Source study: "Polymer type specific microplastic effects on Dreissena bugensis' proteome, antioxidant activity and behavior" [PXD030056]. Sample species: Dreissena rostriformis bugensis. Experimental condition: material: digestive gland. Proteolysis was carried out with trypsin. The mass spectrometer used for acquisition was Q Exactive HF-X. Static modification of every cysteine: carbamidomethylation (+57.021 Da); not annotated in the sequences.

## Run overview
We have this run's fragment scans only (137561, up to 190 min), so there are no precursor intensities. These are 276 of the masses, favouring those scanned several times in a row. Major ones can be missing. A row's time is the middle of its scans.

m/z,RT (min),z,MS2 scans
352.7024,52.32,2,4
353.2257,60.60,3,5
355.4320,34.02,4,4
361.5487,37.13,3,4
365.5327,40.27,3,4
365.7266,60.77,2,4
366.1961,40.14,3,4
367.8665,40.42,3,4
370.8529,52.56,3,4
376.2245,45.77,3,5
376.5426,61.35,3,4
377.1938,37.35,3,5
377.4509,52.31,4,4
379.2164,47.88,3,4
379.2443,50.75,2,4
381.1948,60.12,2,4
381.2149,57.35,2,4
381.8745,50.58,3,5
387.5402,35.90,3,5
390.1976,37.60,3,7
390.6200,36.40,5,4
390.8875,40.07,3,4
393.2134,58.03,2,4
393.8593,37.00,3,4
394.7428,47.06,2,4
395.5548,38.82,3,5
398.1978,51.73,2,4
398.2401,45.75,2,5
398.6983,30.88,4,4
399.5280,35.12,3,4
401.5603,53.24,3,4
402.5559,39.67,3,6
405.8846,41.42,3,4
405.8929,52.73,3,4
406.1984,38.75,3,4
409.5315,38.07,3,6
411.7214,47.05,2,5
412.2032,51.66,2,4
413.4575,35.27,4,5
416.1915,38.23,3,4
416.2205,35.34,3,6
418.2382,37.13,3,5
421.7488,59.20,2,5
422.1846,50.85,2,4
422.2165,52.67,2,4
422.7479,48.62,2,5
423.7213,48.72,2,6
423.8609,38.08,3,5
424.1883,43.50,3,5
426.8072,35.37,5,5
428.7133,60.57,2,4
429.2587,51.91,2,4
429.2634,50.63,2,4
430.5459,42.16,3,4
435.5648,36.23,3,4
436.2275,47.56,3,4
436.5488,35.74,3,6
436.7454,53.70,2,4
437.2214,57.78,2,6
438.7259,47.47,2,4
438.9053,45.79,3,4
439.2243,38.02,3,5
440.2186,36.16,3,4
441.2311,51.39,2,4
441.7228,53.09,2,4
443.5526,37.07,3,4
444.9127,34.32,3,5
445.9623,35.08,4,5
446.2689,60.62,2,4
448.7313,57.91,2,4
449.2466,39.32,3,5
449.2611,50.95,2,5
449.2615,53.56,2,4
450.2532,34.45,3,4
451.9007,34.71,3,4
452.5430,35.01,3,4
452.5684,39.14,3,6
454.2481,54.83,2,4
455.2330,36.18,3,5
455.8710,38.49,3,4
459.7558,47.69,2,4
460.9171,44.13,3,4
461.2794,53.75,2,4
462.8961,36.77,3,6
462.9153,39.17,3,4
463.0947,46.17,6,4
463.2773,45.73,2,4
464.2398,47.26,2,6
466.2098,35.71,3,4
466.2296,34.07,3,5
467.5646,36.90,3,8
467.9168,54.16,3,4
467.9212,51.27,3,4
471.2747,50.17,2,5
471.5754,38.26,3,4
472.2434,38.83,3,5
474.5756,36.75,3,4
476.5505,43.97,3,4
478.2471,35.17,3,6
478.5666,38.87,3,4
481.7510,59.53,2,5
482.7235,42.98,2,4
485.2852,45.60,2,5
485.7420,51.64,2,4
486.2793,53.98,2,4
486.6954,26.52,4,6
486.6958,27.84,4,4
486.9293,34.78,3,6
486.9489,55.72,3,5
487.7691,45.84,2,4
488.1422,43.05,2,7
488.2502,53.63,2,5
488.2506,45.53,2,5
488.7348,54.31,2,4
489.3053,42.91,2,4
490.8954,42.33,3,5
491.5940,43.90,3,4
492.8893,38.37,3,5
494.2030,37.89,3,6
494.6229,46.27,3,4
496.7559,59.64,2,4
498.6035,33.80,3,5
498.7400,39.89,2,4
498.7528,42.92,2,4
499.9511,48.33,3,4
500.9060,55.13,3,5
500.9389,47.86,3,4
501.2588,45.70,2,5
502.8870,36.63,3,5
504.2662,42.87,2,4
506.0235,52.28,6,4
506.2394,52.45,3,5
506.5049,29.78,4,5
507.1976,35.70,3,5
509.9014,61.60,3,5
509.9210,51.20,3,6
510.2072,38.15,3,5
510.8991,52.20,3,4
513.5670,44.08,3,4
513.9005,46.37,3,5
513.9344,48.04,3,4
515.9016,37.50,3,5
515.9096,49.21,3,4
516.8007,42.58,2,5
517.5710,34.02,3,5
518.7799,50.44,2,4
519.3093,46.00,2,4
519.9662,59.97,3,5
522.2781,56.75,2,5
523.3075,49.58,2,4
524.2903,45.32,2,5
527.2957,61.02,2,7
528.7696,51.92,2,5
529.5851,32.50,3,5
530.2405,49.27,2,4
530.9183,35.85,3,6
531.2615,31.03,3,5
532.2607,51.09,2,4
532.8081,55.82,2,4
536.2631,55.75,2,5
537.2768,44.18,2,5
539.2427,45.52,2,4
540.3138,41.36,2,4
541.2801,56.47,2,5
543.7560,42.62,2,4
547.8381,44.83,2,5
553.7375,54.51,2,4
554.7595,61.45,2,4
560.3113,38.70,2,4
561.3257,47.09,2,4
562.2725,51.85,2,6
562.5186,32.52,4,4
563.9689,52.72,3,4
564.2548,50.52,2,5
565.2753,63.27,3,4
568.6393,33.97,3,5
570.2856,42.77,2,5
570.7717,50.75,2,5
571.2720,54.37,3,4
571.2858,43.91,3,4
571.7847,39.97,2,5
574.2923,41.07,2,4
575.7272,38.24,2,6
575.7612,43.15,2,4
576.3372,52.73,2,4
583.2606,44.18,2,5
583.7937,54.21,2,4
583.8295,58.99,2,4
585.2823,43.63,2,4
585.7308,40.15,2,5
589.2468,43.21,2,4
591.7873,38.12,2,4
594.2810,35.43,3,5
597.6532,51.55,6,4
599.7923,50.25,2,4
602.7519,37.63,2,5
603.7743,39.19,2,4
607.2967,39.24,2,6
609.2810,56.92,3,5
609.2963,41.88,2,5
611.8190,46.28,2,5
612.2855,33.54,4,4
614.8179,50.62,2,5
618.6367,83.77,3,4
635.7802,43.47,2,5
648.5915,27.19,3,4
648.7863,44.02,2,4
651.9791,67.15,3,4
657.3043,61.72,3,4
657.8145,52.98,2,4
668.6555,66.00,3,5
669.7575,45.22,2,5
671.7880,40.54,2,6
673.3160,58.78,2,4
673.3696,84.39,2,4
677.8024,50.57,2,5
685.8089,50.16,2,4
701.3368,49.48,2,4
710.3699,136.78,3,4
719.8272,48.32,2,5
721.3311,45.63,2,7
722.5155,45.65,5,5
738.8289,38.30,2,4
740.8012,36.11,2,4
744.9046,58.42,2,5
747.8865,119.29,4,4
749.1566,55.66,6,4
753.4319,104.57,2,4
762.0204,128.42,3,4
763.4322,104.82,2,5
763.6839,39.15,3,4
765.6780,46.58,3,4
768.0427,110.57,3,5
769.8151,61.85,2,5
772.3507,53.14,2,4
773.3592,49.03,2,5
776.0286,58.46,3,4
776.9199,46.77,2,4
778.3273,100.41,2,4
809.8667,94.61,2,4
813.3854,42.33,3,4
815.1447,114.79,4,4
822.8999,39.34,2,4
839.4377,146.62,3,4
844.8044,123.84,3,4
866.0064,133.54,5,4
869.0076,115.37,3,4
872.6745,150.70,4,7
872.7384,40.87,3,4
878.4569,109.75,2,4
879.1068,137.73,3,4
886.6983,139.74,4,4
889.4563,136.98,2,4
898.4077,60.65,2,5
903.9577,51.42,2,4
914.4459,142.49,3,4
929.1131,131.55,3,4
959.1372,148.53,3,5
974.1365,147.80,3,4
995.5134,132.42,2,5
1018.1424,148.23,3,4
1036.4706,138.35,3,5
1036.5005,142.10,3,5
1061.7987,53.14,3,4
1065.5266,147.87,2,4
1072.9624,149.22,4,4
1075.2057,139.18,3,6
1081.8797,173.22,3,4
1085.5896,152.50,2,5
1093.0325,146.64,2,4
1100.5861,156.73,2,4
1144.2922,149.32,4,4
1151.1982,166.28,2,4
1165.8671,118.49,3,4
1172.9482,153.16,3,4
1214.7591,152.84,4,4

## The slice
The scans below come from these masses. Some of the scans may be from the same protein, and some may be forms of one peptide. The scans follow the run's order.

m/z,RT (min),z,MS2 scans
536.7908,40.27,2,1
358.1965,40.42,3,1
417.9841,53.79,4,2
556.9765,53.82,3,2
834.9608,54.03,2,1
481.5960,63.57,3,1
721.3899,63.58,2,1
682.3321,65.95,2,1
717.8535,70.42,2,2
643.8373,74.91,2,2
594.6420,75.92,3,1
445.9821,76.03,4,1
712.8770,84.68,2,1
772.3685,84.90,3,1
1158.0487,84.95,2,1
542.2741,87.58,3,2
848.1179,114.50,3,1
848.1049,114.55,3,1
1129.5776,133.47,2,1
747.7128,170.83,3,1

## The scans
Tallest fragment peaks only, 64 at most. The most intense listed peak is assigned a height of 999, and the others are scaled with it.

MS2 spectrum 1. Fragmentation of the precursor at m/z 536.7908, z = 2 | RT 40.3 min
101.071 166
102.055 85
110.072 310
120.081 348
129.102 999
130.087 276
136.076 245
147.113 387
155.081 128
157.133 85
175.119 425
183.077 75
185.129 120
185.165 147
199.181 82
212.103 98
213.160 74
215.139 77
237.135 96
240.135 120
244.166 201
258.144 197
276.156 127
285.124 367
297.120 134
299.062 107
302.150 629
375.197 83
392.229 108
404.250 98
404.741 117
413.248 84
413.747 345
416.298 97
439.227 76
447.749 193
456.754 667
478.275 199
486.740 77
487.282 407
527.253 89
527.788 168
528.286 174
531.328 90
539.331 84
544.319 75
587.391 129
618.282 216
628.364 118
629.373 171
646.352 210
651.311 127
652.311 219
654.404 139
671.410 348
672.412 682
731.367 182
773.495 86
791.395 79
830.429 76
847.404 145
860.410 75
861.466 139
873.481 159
Marked peaks: 175.119: y1 | 646.352: y5 | 528.286: precursor-H2O++ isotope | 527.788: precursor-H2O++ | 101.071: a1 | 873.481: y7 | 297.120: b3-NH3 | 416.298: y3 | 531.328: y4 | 183.077: b2-NH3
Proposed sequence: QANLDDLKR
Match confidence: 85%

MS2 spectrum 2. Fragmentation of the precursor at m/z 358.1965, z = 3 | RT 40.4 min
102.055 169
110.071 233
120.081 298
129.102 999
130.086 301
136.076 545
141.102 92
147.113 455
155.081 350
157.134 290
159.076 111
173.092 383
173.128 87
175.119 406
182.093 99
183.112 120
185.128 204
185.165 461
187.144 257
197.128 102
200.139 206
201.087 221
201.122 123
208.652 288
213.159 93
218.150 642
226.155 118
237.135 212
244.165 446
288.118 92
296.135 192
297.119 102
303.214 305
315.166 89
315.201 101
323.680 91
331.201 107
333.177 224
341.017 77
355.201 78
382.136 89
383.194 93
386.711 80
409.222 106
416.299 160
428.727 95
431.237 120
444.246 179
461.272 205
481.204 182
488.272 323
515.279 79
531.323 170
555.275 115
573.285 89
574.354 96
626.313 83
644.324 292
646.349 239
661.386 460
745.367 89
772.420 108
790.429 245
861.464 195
The same neutral mass as scan 1, at another charge and at about the same time. Shared peaks include that scan's y1, y3, y4 and y5.
Marked peaks: 175.119: y1 | 303.214: y2 | 208.652: y3++ | 646.349: y5 | 200.139: y3-NH3++ | 296.135: b3-H2O | 531.323: y4 | 416.299: y3 | 409.222: b4-H2O | 297.119: b3-NH3 | 182.093: b2-H2O | 428.727: y7-NH3++ | 323.680: y5++ | 315.166: y5-NH3++
Proposed sequence: QANLDDLKR
Match confidence: 99%

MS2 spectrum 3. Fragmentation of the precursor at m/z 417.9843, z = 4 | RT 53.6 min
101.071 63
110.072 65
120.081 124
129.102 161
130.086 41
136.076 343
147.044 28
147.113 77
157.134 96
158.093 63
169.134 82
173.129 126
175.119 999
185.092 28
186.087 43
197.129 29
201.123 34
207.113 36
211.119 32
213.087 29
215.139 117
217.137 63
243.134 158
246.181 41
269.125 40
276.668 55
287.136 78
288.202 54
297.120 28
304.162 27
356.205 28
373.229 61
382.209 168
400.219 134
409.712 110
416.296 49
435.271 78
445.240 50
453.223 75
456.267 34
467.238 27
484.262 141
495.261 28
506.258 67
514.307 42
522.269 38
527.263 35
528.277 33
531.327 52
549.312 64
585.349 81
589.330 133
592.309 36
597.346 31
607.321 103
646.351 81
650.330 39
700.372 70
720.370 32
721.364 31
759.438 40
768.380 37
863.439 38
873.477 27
Against scan 2, the neutral mass is about 596.34 Da heavier. Shared peaks include that scan's y1, y3, y4 and y5.
Marked peaks: 175.119: y1 | 484.262: b4 | 646.351: y5 | 101.071: imm(Q) | 158.093: y1-NH3 | 531.327: y4 | 416.296: y3 | 759.438: y6 | 456.267: a4 | 528.277: y9-NH3++ | 211.119: b2-NH3 | 597.346: b5 | 356.205: b3 | 873.477: y7 | 467.238: b4-NH3
Proposed sequence: ARQQLQANLDDLKR
Match confidence: 99%

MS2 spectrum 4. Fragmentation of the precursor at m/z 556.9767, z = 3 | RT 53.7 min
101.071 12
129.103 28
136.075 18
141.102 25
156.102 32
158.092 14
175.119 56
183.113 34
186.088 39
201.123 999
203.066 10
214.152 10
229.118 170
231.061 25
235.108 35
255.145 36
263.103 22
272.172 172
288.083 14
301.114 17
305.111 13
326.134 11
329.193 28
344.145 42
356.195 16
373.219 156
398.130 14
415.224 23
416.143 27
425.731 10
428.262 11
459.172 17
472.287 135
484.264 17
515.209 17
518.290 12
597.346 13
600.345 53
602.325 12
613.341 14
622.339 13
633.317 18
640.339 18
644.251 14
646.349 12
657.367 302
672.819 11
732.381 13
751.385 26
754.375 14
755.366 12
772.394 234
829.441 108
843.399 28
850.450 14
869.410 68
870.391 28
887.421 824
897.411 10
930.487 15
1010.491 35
Same neutral mass as scan 3, at another charge and at about the same time. The peaks in common include that scan's b4, b5, y1 and y5.
Marked peaks: 657.367: y11++ | 175.119: y1 | 484.264: b4 | 158.092: y1-NH3 | 597.346: b5 | 101.071: imm(Q) | 646.349: y5
Proposed sequence: ARQQLQANLDDLKR
Match confidence: 90%

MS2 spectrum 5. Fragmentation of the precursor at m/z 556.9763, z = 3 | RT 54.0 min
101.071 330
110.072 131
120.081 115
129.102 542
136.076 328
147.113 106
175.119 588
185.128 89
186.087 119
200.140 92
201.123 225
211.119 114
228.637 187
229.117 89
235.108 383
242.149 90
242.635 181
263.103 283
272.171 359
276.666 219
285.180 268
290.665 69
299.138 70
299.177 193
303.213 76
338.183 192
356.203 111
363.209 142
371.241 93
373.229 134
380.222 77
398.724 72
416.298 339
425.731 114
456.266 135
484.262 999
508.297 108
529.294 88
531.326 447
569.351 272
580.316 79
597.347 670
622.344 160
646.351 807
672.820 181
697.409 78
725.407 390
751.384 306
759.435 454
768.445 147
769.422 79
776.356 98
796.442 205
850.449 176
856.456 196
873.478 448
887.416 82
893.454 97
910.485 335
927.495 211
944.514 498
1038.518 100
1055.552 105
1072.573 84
The same neutral mass as scan 3, in a different charge state and at about the same time. The peaks in common include scan 3's b4, b5, y1, y3, y4, y5, y6 and y7.
Marked peaks: 484.262: b4 | 646.351: y5 | 597.347: b5 | 175.119: y1 | 944.514: y8 | 759.435: y6 | 873.478: y7 | 531.326: y4 | 725.407: b6 | 416.298: y3 | 910.485: b8 | 101.071: imm(Q) | 569.351: a5 | 201.123: internal LD-CO | 927.495: y8-NH3 | 796.442: b7 | 856.456: y7-NH3 | 299.177: b5++ | 242.635: b4++ | 768.445: a7 | 363.209: b6++ | 456.266: a4 | 186.087: internal AN | 211.119: b2-NH3 | 356.203: b3 | 1055.552: y9-NH3 | 893.454: b8-NH3 | 200.140: y3-NH3++ | 242.149: internal QL | 229.117: internal LD | 1072.573: y9 | 580.316: b5-NH3 | 697.409: a6 | 380.222: y6++ | 303.213: y2 | 398.724: b7++ | 290.665: b5-NH3++
Proposed sequence: ARQQLQANLDDLKR
Match confidence: 99%

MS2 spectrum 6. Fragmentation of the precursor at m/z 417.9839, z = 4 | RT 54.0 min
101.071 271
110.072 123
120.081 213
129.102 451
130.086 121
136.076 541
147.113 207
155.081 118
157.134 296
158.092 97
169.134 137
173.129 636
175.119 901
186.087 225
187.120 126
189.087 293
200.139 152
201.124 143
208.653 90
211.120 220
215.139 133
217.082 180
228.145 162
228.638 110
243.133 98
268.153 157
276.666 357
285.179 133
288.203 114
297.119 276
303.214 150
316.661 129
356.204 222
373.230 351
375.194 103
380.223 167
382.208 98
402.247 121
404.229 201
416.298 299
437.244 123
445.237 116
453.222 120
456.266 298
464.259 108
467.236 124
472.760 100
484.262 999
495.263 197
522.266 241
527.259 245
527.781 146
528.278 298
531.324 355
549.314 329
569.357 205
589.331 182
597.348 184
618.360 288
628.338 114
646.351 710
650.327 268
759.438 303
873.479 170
The same neutral mass as scan 5, at another charge and at about the same time. The peaks in common include scan 5's y1, y2, y3, y4, y5, y6, y6++ and y7.
Marked peaks: 484.262: b4 | 175.119: y1 | 646.351: y5 | 531.324: y4 | 759.438: y6 | 416.298: y3 | 456.266: a4 | 528.278: y9-NH3++ | 101.071: imm(Q) | 186.087: internal AN | 356.204: b3 | 211.120: b2-NH3 | 597.348: b5 | 873.479: y7 | 380.223: y6++ | 228.145: b2 | 200.139: y3-NH3++ | 303.214: y2 | 527.781: y9-H2O++ | 467.236: b4-NH3 | 437.244: y7++ | 628.338: y5-H2O | 472.760: y8++ | 158.092: y1-NH3 | 208.653: y3++
Proposed sequence: ARQQLQANLDDLKR
Match confidence: 99%

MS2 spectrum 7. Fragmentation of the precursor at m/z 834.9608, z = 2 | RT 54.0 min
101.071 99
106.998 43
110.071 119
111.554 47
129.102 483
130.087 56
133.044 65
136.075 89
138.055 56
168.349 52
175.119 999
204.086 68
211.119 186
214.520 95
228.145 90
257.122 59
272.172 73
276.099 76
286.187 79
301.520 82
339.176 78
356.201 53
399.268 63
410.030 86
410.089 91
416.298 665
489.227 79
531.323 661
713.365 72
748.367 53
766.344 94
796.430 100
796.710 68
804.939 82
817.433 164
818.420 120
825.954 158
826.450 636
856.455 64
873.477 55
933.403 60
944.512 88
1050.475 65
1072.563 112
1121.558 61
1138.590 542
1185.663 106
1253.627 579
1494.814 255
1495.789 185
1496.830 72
Same neutral mass as scan 5, in a different charge state and at about the same time. Shared peaks include scan 5's b3, b7, y1, y3, y4, y7, y8 and y9.
Marked peaks: 175.119: y1 | 416.298: y3 | 531.323: y4 | 826.450: precursor-NH3++ | 1253.627: b11 | 1138.590: b10 | 1494.814: b13 | 211.119: b2-NH3 | 825.954: precursor-H2O++ | 1072.563: y9 | 1185.663: y10 | 796.430: b7 | 101.071: imm(Q) | 228.145: b2 | 944.512: y8 | 286.187: y2-NH3 | 339.176: b3-NH3 | 856.455: y7-NH3 | 399.268: y3-NH3 | 1121.558: b10-NH3 | 257.122: internal QQ | 873.477: y7 | 356.201: b3
Proposed sequence: ARQQLQANLDDLKR
Match confidence: 99%

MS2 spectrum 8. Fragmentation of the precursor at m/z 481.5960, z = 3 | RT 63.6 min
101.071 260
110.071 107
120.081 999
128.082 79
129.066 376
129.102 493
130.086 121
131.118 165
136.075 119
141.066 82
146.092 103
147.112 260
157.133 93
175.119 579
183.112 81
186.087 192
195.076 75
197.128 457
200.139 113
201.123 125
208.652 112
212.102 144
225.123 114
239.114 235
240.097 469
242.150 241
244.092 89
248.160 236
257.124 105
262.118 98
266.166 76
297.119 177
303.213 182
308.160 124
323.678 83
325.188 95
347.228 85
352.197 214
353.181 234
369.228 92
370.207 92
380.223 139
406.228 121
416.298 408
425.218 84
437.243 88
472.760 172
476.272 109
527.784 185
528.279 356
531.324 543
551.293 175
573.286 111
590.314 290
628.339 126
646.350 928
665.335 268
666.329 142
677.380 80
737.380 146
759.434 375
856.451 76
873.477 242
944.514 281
Marked peaks: 646.350: y5 | 175.119: y1 | 531.324: y4 | 240.097: b2-NH3 | 416.298: y3 | 759.434: y6 | 528.279: y9-NH3++ | 944.514: y8 | 665.335: b6-H2O | 101.071: a1 | 873.477: y7 | 242.150: internal QL | 239.114: b2-H2O | 353.181: b3-NH3 | 352.197: b3-H2O | 186.087: internal AN | 527.784: y9-H2O++ | 303.213: y2 | 551.293: b5-H2O | 472.760: y8++ | 380.223: y6++ | 628.339: y5-H2O | 200.139: y3-NH3++ | 208.652: y3++ | 257.124: b2 | 370.207: b3 | 437.243: y7++ | 323.678: y5++ | 266.166: y4++ | 856.451: y7-NH3
Proposed sequence: QQLQANLDDLKR isolated at M+1
Match confidence: 99%

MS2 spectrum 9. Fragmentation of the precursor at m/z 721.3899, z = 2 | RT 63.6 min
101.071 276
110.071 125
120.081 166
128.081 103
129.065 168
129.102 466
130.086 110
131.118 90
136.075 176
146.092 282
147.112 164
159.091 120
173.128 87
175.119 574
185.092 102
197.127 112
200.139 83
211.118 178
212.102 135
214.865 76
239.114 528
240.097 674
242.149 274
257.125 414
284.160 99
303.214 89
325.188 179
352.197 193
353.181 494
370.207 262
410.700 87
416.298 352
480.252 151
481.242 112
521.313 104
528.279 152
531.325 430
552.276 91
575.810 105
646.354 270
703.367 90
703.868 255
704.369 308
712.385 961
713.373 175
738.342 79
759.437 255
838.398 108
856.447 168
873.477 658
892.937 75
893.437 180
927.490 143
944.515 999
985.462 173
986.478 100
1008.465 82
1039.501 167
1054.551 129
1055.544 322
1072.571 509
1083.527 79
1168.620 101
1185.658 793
Compared with scan 6, the neutral mass is about 227.14 Da lighter. Shared peaks include scan 6's y1, y2, y3, y4, y5, y6 and y7. Shifted by that mass: that scan's b4 to 257.125 (b2 here), b5 to 370.207 (b3 here).
Marked peaks: 944.515: y8 | 712.385: precursor-H2O++ | 1185.658: y10 | 240.097: b2-NH3 | 873.477: y7 | 175.119: y1 | 239.114: b2-H2O | 1072.571: y9 | 353.181: b3-NH3 | 531.325: y4 | 257.125: b2 | 416.298: y3 | 1055.544: y9-NH3 | 101.071: a1 | 242.149: internal QL | 646.354: y5 | 370.207: b3 | 759.437: y6 | 352.197: b3-H2O | 856.447: y7-NH3 | 528.279: y9-NH3++ | 480.252: b4-H2O | 927.490: y8-NH3 | 481.242: b4-NH3 | 1168.620: y10-NH3 | 552.276: b5-NH3 | 303.214: y2 | 1008.465: b9-H2O
Proposed sequence: QQLQANLDDLKR
Match confidence: 99%

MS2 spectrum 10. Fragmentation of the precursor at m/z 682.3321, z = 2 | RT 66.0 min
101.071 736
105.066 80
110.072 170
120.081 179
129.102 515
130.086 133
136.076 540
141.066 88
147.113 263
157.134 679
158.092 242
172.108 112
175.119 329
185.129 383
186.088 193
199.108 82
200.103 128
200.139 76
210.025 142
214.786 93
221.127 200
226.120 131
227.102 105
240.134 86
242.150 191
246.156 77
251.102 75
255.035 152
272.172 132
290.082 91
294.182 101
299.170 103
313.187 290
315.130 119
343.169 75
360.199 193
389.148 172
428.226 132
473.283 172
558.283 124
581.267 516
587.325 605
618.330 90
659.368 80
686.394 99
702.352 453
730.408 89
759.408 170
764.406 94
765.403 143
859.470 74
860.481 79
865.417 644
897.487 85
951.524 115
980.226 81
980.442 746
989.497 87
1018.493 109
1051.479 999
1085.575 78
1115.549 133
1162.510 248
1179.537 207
Marked peaks: 1051.479: y9 | 980.442: y8 | 101.071: imm(Q) | 157.134: a2 | 865.417: y7 | 587.325: y5 | 136.076: imm(Y) | 581.267: y10-H2O++ | 702.352: y6 | 185.129: b2 | 175.119: y1 | 313.187: b3 | 1162.510: y10-NH3 | 158.092: y1-NH3 | 1179.537: y10 | 360.199: y3 | 186.088: internal NA | 242.150: internal LQ | 473.283: y4 | 200.103: internal QA | 315.130: internal QAD | 172.108: internal QA-CO | 299.170: internal LNA | 246.156: y2 | 343.169: y3-NH3
Proposed sequence: ALQADYDNLNAR
Match confidence: 99%

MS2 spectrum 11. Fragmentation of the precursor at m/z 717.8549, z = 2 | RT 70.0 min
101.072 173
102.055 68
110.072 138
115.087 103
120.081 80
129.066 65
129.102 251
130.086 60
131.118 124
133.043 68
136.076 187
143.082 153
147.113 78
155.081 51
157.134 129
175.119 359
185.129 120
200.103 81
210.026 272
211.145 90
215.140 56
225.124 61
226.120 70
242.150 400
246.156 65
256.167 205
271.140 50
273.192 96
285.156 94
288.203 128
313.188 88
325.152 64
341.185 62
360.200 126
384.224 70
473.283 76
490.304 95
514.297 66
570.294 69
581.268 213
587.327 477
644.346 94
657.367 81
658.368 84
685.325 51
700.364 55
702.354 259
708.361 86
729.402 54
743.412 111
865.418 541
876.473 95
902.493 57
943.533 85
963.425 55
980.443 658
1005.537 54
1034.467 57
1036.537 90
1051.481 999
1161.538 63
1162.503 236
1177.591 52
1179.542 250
Against scan 10, this peptide measures about 71.05 Da heavier. Recurring here: that scan's y3, y4, y5, y6, y7, y8, y9 and y10. Moved by the same mass: that scan's b2 to 256.167 (b3 here), b3 to 384.224 (b4 here).
Marked peaks: 1051.481: y9 | 980.443: y8 | 865.418: y7 | 587.327: y5 | 242.150: internal LQ | 175.119: y1 | 702.354: y6 | 1179.542: y10 | 581.268: y10-H2O++ | 256.167: b3 | 136.076: imm(Y) | 101.072: imm(Q) | 143.082: b2 | 157.134: internal AL-CO | 360.200: y3 | 185.129: internal AL | 115.087: a2 | 313.188: internal ALQ | 200.103: internal QA | 473.283: y4 | 384.224: b4 | 570.294: b6 | 246.156: y2 | 1161.538: y10-H2O | 963.425: y8-NH3 | 685.325: y6-NH3
Proposed sequence: AALQADYDNLNAR
Match confidence: 99%

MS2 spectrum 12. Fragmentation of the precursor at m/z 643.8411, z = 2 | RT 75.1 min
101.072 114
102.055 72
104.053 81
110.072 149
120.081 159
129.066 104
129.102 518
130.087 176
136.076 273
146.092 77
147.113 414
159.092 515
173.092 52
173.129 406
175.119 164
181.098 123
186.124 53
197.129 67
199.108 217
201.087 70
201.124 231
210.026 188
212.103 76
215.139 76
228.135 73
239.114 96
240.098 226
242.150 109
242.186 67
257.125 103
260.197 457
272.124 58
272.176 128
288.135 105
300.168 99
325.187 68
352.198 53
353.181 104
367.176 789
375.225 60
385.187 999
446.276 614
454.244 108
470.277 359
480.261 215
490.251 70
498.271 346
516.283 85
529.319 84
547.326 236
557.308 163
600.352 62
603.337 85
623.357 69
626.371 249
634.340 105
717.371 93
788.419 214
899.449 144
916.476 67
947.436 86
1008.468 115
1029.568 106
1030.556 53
Marked peaks: 129.102: y1-H2O | 260.197: y2 | 147.113: y1 | 498.271: b4 | 240.098: b2-NH3 | 480.261: b4-H2O | 788.419: y7 | 130.087: y1-NH3 | 899.449: y8-NH3 | 1008.468: b9-H2O | 101.072: a1 | 1029.568: y9 | 634.340: precursor-H2O++ | 353.181: b3-NH3 | 257.125: b2 | 239.114: b2-H2O | 603.337: y5 | 490.251: y4 | 242.186: y2-H2O | 916.476: y8 | 375.225: y3 | 352.198: b3-H2O
Proposed sequence: QQLQANLDDLK isolated at M+1
Match confidence: 99%

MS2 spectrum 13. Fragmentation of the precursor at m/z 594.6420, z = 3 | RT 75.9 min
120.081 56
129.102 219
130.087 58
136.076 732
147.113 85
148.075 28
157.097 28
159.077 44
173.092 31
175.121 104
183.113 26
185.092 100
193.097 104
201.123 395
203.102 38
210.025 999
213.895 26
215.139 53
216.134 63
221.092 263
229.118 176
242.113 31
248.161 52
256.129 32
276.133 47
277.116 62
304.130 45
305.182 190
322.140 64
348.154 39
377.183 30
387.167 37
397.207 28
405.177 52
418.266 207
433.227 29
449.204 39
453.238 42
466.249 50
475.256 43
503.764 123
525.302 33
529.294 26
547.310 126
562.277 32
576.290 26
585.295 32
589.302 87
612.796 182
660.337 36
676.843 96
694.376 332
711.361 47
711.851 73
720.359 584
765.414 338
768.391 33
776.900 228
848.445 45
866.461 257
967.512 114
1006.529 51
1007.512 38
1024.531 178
Marked peaks: 136.076: imm(Y) | 720.359: y11++ | 201.123: a2 | 776.900: y12++ | 612.796: y9++ | 229.118: b2 | 175.121: y1 | 676.843: y10++ | 711.851: y11-NH3++ | 711.361: y11-H2O++ | 768.391: y12-NH3++ | 562.277: y8++ | 433.227: y6++
Proposed sequence: DLISKTEEYEELRR isolated at M+1
Match confidence: 99%

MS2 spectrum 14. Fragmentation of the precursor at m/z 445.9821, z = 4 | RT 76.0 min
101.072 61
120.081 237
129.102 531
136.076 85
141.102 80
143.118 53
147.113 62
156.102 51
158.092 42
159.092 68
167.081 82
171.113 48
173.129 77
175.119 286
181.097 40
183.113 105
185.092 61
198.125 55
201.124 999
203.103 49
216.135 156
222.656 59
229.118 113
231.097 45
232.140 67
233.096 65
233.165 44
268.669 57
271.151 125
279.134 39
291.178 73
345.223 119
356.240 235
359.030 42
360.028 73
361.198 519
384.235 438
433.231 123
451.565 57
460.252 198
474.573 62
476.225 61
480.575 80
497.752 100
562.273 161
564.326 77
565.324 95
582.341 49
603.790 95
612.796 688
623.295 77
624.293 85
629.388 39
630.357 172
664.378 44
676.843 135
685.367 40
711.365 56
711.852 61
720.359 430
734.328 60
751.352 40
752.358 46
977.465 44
Marked peaks: 201.124: a2 | 612.796: y9++ | 720.359: y11++ | 175.119: y1 | 562.273: y8++ | 216.135: internal SK | 676.843: y10++ | 433.231: y6++ | 229.118: b2 | 497.752: y7++ | 603.790: y9-H2O++ | 136.076: imm(Y) | 480.575: y11+++ | 711.852: y11-NH3++ | 222.656: y3++ | 451.565: y10+++ | 198.125: internal SK-H2O | 203.103: internal TE-CO | 231.097: internal TE | 977.465: y7-NH3 | 158.092: y1-NH3 | 685.367: y5-NH3
Proposed sequence: DLISKTEEYEELRR
Match confidence: 99%

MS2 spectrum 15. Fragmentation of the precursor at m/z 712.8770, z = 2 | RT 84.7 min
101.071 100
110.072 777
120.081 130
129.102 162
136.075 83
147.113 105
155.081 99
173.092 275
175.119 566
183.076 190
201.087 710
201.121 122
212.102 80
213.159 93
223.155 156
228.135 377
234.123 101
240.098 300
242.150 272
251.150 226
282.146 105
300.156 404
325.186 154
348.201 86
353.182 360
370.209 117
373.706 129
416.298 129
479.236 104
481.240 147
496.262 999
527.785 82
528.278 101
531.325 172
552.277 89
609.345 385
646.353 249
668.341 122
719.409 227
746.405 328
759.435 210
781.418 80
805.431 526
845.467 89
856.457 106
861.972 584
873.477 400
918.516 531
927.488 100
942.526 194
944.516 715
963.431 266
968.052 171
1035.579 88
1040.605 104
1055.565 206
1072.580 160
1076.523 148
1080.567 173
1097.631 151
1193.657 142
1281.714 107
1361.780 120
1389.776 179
Against scan 9, this peptide measures about 17.03 Da lighter. Shared peaks include scan 9's y1, y3, y4, y5, y6, y7, y8 and y9. Moved by the same mass: that scan's b2 to 240.098, b3 to 353.182.
Marked peaks: 944.516: y8 | 175.119: y1 | 873.477: y7 | 353.182: b3 | 240.098: b2 | 646.353: y5 | 759.435: y6 | 531.325: y4 | 1072.580: y9 | 325.186: a3 | 481.240: b4 | 416.298: y3 | 370.209: internal QLQ | 856.457: y7-NH3 | 528.278: y9-NH3++ | 101.071: imm(Q) | 927.488: y8-NH3 | 552.277: b5 | 527.785: y9-H2O++ | 212.102: a2
Proposed sequence: [Gln->pyro-Glu]-QQLQANLDDLKR
Match confidence: 99%

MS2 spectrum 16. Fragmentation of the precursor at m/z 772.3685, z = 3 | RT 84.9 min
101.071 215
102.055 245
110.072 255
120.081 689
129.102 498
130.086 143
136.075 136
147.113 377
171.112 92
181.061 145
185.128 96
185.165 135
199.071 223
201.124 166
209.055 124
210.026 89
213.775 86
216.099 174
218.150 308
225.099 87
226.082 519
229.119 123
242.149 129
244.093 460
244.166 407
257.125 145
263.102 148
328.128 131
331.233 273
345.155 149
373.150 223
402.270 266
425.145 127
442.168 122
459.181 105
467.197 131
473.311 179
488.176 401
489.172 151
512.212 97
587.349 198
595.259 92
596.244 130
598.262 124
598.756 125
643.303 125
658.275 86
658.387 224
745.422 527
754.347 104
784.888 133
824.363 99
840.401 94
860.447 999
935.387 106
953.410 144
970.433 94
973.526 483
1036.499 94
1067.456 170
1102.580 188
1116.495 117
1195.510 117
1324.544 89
Marked peaks: 860.447: y9 | 120.081: imm(F) | 745.422: y8 | 226.082: b2-H2O | 129.102: y1-H2O | 973.526: y10 | 244.093: b2 | 488.176: b4-H2O | 147.113: y1 | 218.150: y2 | 331.233: y3 | 402.270: y4 | 110.072: imm(H) | 102.055: a1 | 658.387: y7 | 373.150: b3-H2O | 101.071: imm(Q) | 587.349: y6 | 1102.580: y11 | 473.311: y5 | 216.099: a2 | 1067.456: b9-H2O | 201.124: y2-NH3 | 263.102: internal FD | 257.125: internal ANA | 953.410: b8-H2O | 130.086: y1-NH3 | 784.888: y15++ | 467.197: internal QH[Oxidation]AN | 242.149: internal LQ | 598.756: b10-NH3++ | 598.262: b10-H2O++ | 229.119: internal DL | 1195.510: b10-H2O | 185.128: internal AL | 1036.499: y19++ | 840.401: y16-NH3++ | 1324.544: b11-H2O | 225.099: internal H[Oxidation]A
Proposed sequence: ENFDLQH[Oxidation]ANQELDSANAALAK
Match confidence: 75%

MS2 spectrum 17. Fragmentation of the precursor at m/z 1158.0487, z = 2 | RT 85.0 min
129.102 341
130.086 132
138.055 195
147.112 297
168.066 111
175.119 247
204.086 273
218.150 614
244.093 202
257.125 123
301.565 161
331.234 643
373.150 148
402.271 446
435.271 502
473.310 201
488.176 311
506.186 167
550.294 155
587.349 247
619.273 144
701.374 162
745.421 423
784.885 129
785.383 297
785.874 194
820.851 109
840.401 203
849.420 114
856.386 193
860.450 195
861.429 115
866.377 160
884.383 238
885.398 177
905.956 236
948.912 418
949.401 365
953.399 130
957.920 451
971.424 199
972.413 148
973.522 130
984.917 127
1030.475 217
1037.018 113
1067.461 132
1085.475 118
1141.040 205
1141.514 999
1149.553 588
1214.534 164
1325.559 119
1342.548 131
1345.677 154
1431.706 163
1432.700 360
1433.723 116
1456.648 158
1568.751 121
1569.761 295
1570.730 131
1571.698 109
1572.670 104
Marked peaks: none made
Proposed sequence: no confident match

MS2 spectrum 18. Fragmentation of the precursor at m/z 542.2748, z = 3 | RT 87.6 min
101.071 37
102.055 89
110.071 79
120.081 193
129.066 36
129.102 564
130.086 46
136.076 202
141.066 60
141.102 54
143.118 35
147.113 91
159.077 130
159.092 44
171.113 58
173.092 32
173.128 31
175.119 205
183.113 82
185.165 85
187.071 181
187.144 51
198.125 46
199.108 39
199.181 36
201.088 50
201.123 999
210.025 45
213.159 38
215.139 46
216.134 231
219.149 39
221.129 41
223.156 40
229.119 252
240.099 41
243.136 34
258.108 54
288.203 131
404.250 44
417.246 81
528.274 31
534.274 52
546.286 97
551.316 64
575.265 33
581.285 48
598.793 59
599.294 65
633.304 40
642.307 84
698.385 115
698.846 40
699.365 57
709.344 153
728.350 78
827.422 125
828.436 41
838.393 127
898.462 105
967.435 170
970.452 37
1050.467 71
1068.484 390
Relative to scan 14, the neutral mass is about 156.10 Da lighter. Shared peaks include that scan's b2 and y1. Moved by the same mass, divided by the ion's charge: that scan's y10++ to 598.793 (y9++ here), y11++ to 642.307 (y10++ here).
Marked peaks: 201.123: a2 | 1068.484: y8 | 229.119: b2 | 216.134: internal SK | 175.119: y1 | 136.076: imm(Y) | 967.435: y7 | 709.344: y5 | 288.203: y2 | 838.393: y6 | 898.462: b8-H2O | 546.286: y4 | 102.055: imm(E) | 642.307: y10++ | 417.246: y3 | 1050.467: y8-H2O | 599.294: y9++ isotope | 598.793: y9++ | 215.139: internal EL-CO | 198.125: internal SK-H2O | 698.846: y11++ | 633.304: y10-H2O++ | 243.136: internal EL | 528.274: y4-H2O
Proposed sequence: DLISKTEEYEELR
Match confidence: 99%

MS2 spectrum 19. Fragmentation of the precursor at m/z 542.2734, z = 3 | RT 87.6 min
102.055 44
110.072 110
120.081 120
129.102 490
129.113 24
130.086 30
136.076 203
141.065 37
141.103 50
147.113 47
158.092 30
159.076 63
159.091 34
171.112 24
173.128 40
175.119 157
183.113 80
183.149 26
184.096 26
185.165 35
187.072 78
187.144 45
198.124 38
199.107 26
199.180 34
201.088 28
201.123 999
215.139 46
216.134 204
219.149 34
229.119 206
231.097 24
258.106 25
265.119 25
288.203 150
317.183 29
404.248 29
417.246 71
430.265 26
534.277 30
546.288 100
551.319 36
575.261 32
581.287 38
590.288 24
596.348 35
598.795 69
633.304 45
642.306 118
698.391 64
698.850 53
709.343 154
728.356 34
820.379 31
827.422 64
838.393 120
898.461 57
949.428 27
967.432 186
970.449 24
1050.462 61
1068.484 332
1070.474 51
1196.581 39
Same precursor as scan 18 and at about the same time. Shared peaks include that scan's y4, y5, y6, y7, y8, y9++, y10++ and y11++.
Marked peaks: 201.123: a2 | 1068.484: y8 | 229.119: b2 | 216.134: internal SK | 136.076: imm(Y) | 967.432: y7 | 175.119: y1 | 709.343: y5 | 288.203: y2 | 838.393: y6 | 642.306: y10++ | 546.288: y4 | 417.246: y3 | 598.795: y9++ | 1050.462: y8-H2O | 898.461: b8-H2O | 698.850: y11++ | 633.304: y10-H2O++ | 102.055: imm(E) | 1196.581: y9 | 198.124: internal SK-H2O | 820.379: y6-H2O | 158.092: y1-NH3 | 317.183: internal SKT | 949.428: y7-H2O | 430.265: internal ISKT | 129.113: imm(R) | 231.097: internal TE
Proposed sequence: DLISKTEEYEELR
Match confidence: 99%

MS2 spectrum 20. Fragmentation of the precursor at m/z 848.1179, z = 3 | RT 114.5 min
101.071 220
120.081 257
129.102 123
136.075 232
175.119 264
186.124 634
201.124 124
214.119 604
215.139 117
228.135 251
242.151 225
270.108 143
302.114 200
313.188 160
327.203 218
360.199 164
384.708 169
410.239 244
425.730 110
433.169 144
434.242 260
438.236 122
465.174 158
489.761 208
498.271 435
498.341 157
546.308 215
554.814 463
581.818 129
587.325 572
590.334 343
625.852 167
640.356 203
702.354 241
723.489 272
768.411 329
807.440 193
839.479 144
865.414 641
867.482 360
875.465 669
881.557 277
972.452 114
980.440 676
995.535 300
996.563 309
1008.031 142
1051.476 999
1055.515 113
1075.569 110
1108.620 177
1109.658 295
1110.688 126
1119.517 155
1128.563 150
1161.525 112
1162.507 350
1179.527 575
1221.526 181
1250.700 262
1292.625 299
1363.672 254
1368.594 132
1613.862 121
Compared with scan 11, this peptide measures about 1107.64 Da heavier. The peaks in common include that scan's y1, y3, y5, y6, y7, y8, y9 and y10. Shifted by that mass: that scan's b2 to 1250.700 (b11 here).
Marked peaks: 1051.476: y9 | 980.440: y8 | 865.414: y7 | 1179.527: y10 | 587.325: y5 | 554.814: b9++ | 498.271: b8++ | 867.482: b7 | 1162.507: y10-NH3 | 590.334: b10++ | 768.411: b6 | 995.535: b8 | 1292.625: y11 | 175.119: y1 | 1250.700: b11 | 434.242: b7++ | 1363.672: y12 | 228.135: internal NL | 702.354: y6 | 136.075: imm(Y) | 242.151: internal LQ | 101.071: a1 | 546.308: b9-NH3++ | 489.761: b8-NH3++ | 640.356: b5 | 1108.620: b9 | 384.708: b6++ | 625.852: b11++ | 360.199: y3 | 313.188: internal QLA | 839.479: a7 | 581.818: b10-NH3++ | 1161.525: y10-H2O | 425.730: b7-NH3++
Proposed sequence: QRQNLQVQLAALQADYDNLNAR
Match confidence: 90%

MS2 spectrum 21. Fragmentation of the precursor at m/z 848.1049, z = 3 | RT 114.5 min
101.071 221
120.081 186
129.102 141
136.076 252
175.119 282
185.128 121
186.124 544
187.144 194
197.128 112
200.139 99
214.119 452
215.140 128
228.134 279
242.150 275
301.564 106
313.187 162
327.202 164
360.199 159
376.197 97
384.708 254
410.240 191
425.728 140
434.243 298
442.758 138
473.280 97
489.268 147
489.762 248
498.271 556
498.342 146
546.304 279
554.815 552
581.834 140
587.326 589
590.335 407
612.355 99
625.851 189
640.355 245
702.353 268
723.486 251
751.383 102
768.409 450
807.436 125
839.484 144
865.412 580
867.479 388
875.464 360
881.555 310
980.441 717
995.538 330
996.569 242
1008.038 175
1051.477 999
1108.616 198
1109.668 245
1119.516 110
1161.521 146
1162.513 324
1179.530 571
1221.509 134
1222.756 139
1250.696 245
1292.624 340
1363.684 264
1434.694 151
The same precursor as scan 20 and at about the same time. Shared peaks include that scan's y3, y5, y6, y7, y8, y9, y10 and y11.
Marked peaks: 1051.477: y9 | 980.441: y8 | 587.326: y5 | 865.412: y7 | 1179.530: y10 | 498.271: b8++ | 554.815: b9++ | 768.409: b6 | 590.335: b10++ | 867.479: b7 | 1292.624: y11 | 995.538: b8 | 1162.513: y10-NH3 | 434.243: b7++ | 175.119: y1 | 228.134: internal NL | 546.304: b9-NH3++ | 242.150: internal LQ | 702.353: y6 | 384.708: b6++ | 136.076: imm(Y) | 489.762: b8-NH3++ | 640.355: b5 | 1250.696: b11 | 101.071: a1 | 1108.616: b9 | 625.851: b11++ | 313.187: internal QLA | 360.199: y3 | 1434.694: y13 | 489.268: b8-H2O++ | 1161.521: y10-H2O | 839.484: a7 | 425.728: b7-NH3++ | 185.128: internal LA | 751.383: b6-NH3 | 200.139: internal NL-CO | 612.355: a5 | 473.280: y4 | 376.197: b6-NH3++
Proposed sequence: QRQNLQVQLAALQADYDNLNAR
Match confidence: 99%

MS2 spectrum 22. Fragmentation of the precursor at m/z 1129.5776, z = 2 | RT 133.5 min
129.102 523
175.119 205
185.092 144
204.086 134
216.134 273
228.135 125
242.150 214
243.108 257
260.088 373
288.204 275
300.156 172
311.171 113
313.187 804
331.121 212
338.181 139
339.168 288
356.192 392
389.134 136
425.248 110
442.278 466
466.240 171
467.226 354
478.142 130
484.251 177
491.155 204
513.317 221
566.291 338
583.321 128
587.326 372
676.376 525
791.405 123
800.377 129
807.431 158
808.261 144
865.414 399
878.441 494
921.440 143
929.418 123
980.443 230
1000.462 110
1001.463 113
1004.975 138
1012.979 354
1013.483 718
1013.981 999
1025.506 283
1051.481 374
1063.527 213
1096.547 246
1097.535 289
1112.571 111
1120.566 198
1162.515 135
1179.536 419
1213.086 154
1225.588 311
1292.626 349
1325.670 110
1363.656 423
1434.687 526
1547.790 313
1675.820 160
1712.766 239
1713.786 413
Compared with scan 21, the neutral mass is about 284.15 Da lighter. Shared peaks include that scan's y1, y5, y7, y8, y9, y10, y11 and y13. Moved by the same mass: that scan's b6 to 484.251 (b4 here), b7 to 583.321 (b5 here).
Marked peaks: 313.187: internal QLA | 1434.687: y13 | 1363.656: y12 | 1179.536: y10 | 865.414: y7 | 356.192: b3 | 1051.481: y9 | 587.326: y5 | 467.226: b4-NH3 | 1292.626: y11 | 566.291: b5-NH3 | 1547.790: y14 | 339.168: b3-NH3 | 243.108: b2 | 980.443: y8 | 175.119: y1 | 1120.566: precursor-H2O++ | 484.251: b4 | 466.240: b4-H2O | 807.431: b7-NH3 | 338.181: b3-H2O | 1162.515: y10-NH3 | 583.321: b5
Proposed sequence: QNLQVQLAALQADYDNLNAR
Match confidence: 99%

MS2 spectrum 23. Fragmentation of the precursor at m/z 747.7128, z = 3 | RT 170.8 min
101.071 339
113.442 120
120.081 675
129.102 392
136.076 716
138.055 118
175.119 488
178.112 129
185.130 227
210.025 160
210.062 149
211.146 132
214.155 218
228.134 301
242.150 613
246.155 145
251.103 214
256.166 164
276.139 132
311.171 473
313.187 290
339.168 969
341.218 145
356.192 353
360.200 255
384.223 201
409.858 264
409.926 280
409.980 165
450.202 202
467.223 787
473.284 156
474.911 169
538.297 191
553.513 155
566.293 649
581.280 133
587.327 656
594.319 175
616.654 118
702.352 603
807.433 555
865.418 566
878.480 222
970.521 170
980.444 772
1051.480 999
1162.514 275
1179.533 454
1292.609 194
Relative to scan 22, this peptide measures about 17.02 Da lighter. Shared peaks include that scan's y1, y5, y7, y8, y9, y10 and y11. Shifted by that mass: scan 22's b3 to 339.168, b4 to 467.223, b5 to 566.293.
Marked peaks: 1051.480: y9 | 339.168: b3 | 467.223: b4 | 980.444: y8 | 136.076: imm(Y) | 587.327: y5 | 566.293: b5 | 242.150: internal LQ | 702.352: y6 | 865.418: y7 | 807.433: b7 | 175.119: y1 | 311.171: a3 | 1179.533: y10 | 356.192: internal NLQ | 101.071: imm(Q) | 228.134: internal NL | 313.187: internal QLA | 1162.514: y10-NH3 | 360.200: y3 | 185.130: internal LA | 878.480: b8 | 214.155: internal LQ-CO | 450.202: b4-NH3 | 384.223: internal QLAA | 1292.609: y11 | 538.297: a5 | 256.166: internal LAA | 473.284: y4 | 246.155: y2 | 341.218: internal LQV
Proposed sequence: [Gln->pyro-Glu]-QNLQVQLAALQADYDNLNAR
Match confidence: 99%

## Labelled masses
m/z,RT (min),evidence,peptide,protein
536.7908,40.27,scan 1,QANLDDLKR,Paramyosin (A0A9D4QQI0)
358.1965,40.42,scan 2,QANLDDLKR,Paramyosin (A0A9D4QQI0)
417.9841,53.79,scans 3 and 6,ARQQLQANLDDLKR,Paramyosin (A0A9D4QQI0)
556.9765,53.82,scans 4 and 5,ARQQLQANLDDLKR,Paramyosin (A0A9D4QQI0)
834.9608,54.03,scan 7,ARQQLQANLDDLKR,Paramyosin (A0A9D4QQI0)
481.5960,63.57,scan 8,QQLQANLDDLKR isolated at M+1,Paramyosin (A0A9D4QQI0)
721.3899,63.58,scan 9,QQLQANLDDLKR,Paramyosin (A0A9D4QQI0)
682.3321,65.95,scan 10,ALQADYDNLNAR,Paramyosin (A0A9D4QQI0)
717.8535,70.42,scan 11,AALQADYDNLNAR,Paramyosin (A0A9D4QQI0)
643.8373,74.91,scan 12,QQLQANLDDLK isolated at M+1,Paramyosin (A0A9D4QQI0)
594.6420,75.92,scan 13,DLISKTEEYEELRR isolated at M+1,Paramyosin (A0A9D4QQI0)
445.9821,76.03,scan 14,DLISKTEEYEELRR,Paramyosin (A0A9D4QQI0)
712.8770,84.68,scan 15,[Gln->pyro-Glu]-QQLQANLDDLKR,Paramyosin (A0A9D4QQI0)
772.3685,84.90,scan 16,ENFDLQH[Oxidation]ANQELDSANAALAK (uncertain),"Paramyosin (A0A9D4QQI0), if the peptide is right"
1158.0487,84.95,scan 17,no label,-
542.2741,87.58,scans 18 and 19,DLISKTEEYEELR,Paramyosin (A0A9D4QQI0)
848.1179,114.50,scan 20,QRQNLQVQLAALQADYDNLNAR,Paramyosin (A0A9D4QQI0)
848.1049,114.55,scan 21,QRQNLQVQLAALQADYDNLNAR,Paramyosin (A0A9D4QQI0)
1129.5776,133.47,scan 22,QNLQVQLAALQADYDNLNAR,Paramyosin (A0A9D4QQI0)
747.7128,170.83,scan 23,[Gln->pyro-Glu]-QNLQVQLAALQADYDNLNAR,Paramyosin (A0A9D4QQI0)

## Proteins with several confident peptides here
- Scans 1, 2, 3, 4, 5, 6, 7, 8, 9, 10, 11, 12, 13, 14, 15, 18, 19, 20, 21, 22 and 23: 10 peptides of Paramyosin (DPMN_112278, A0A9D4QQI0, Dreissena polymorpha). These scans cover residues 226-239, 247-268 and 300-313 of its 868 residues. Scan 16 may belong here too.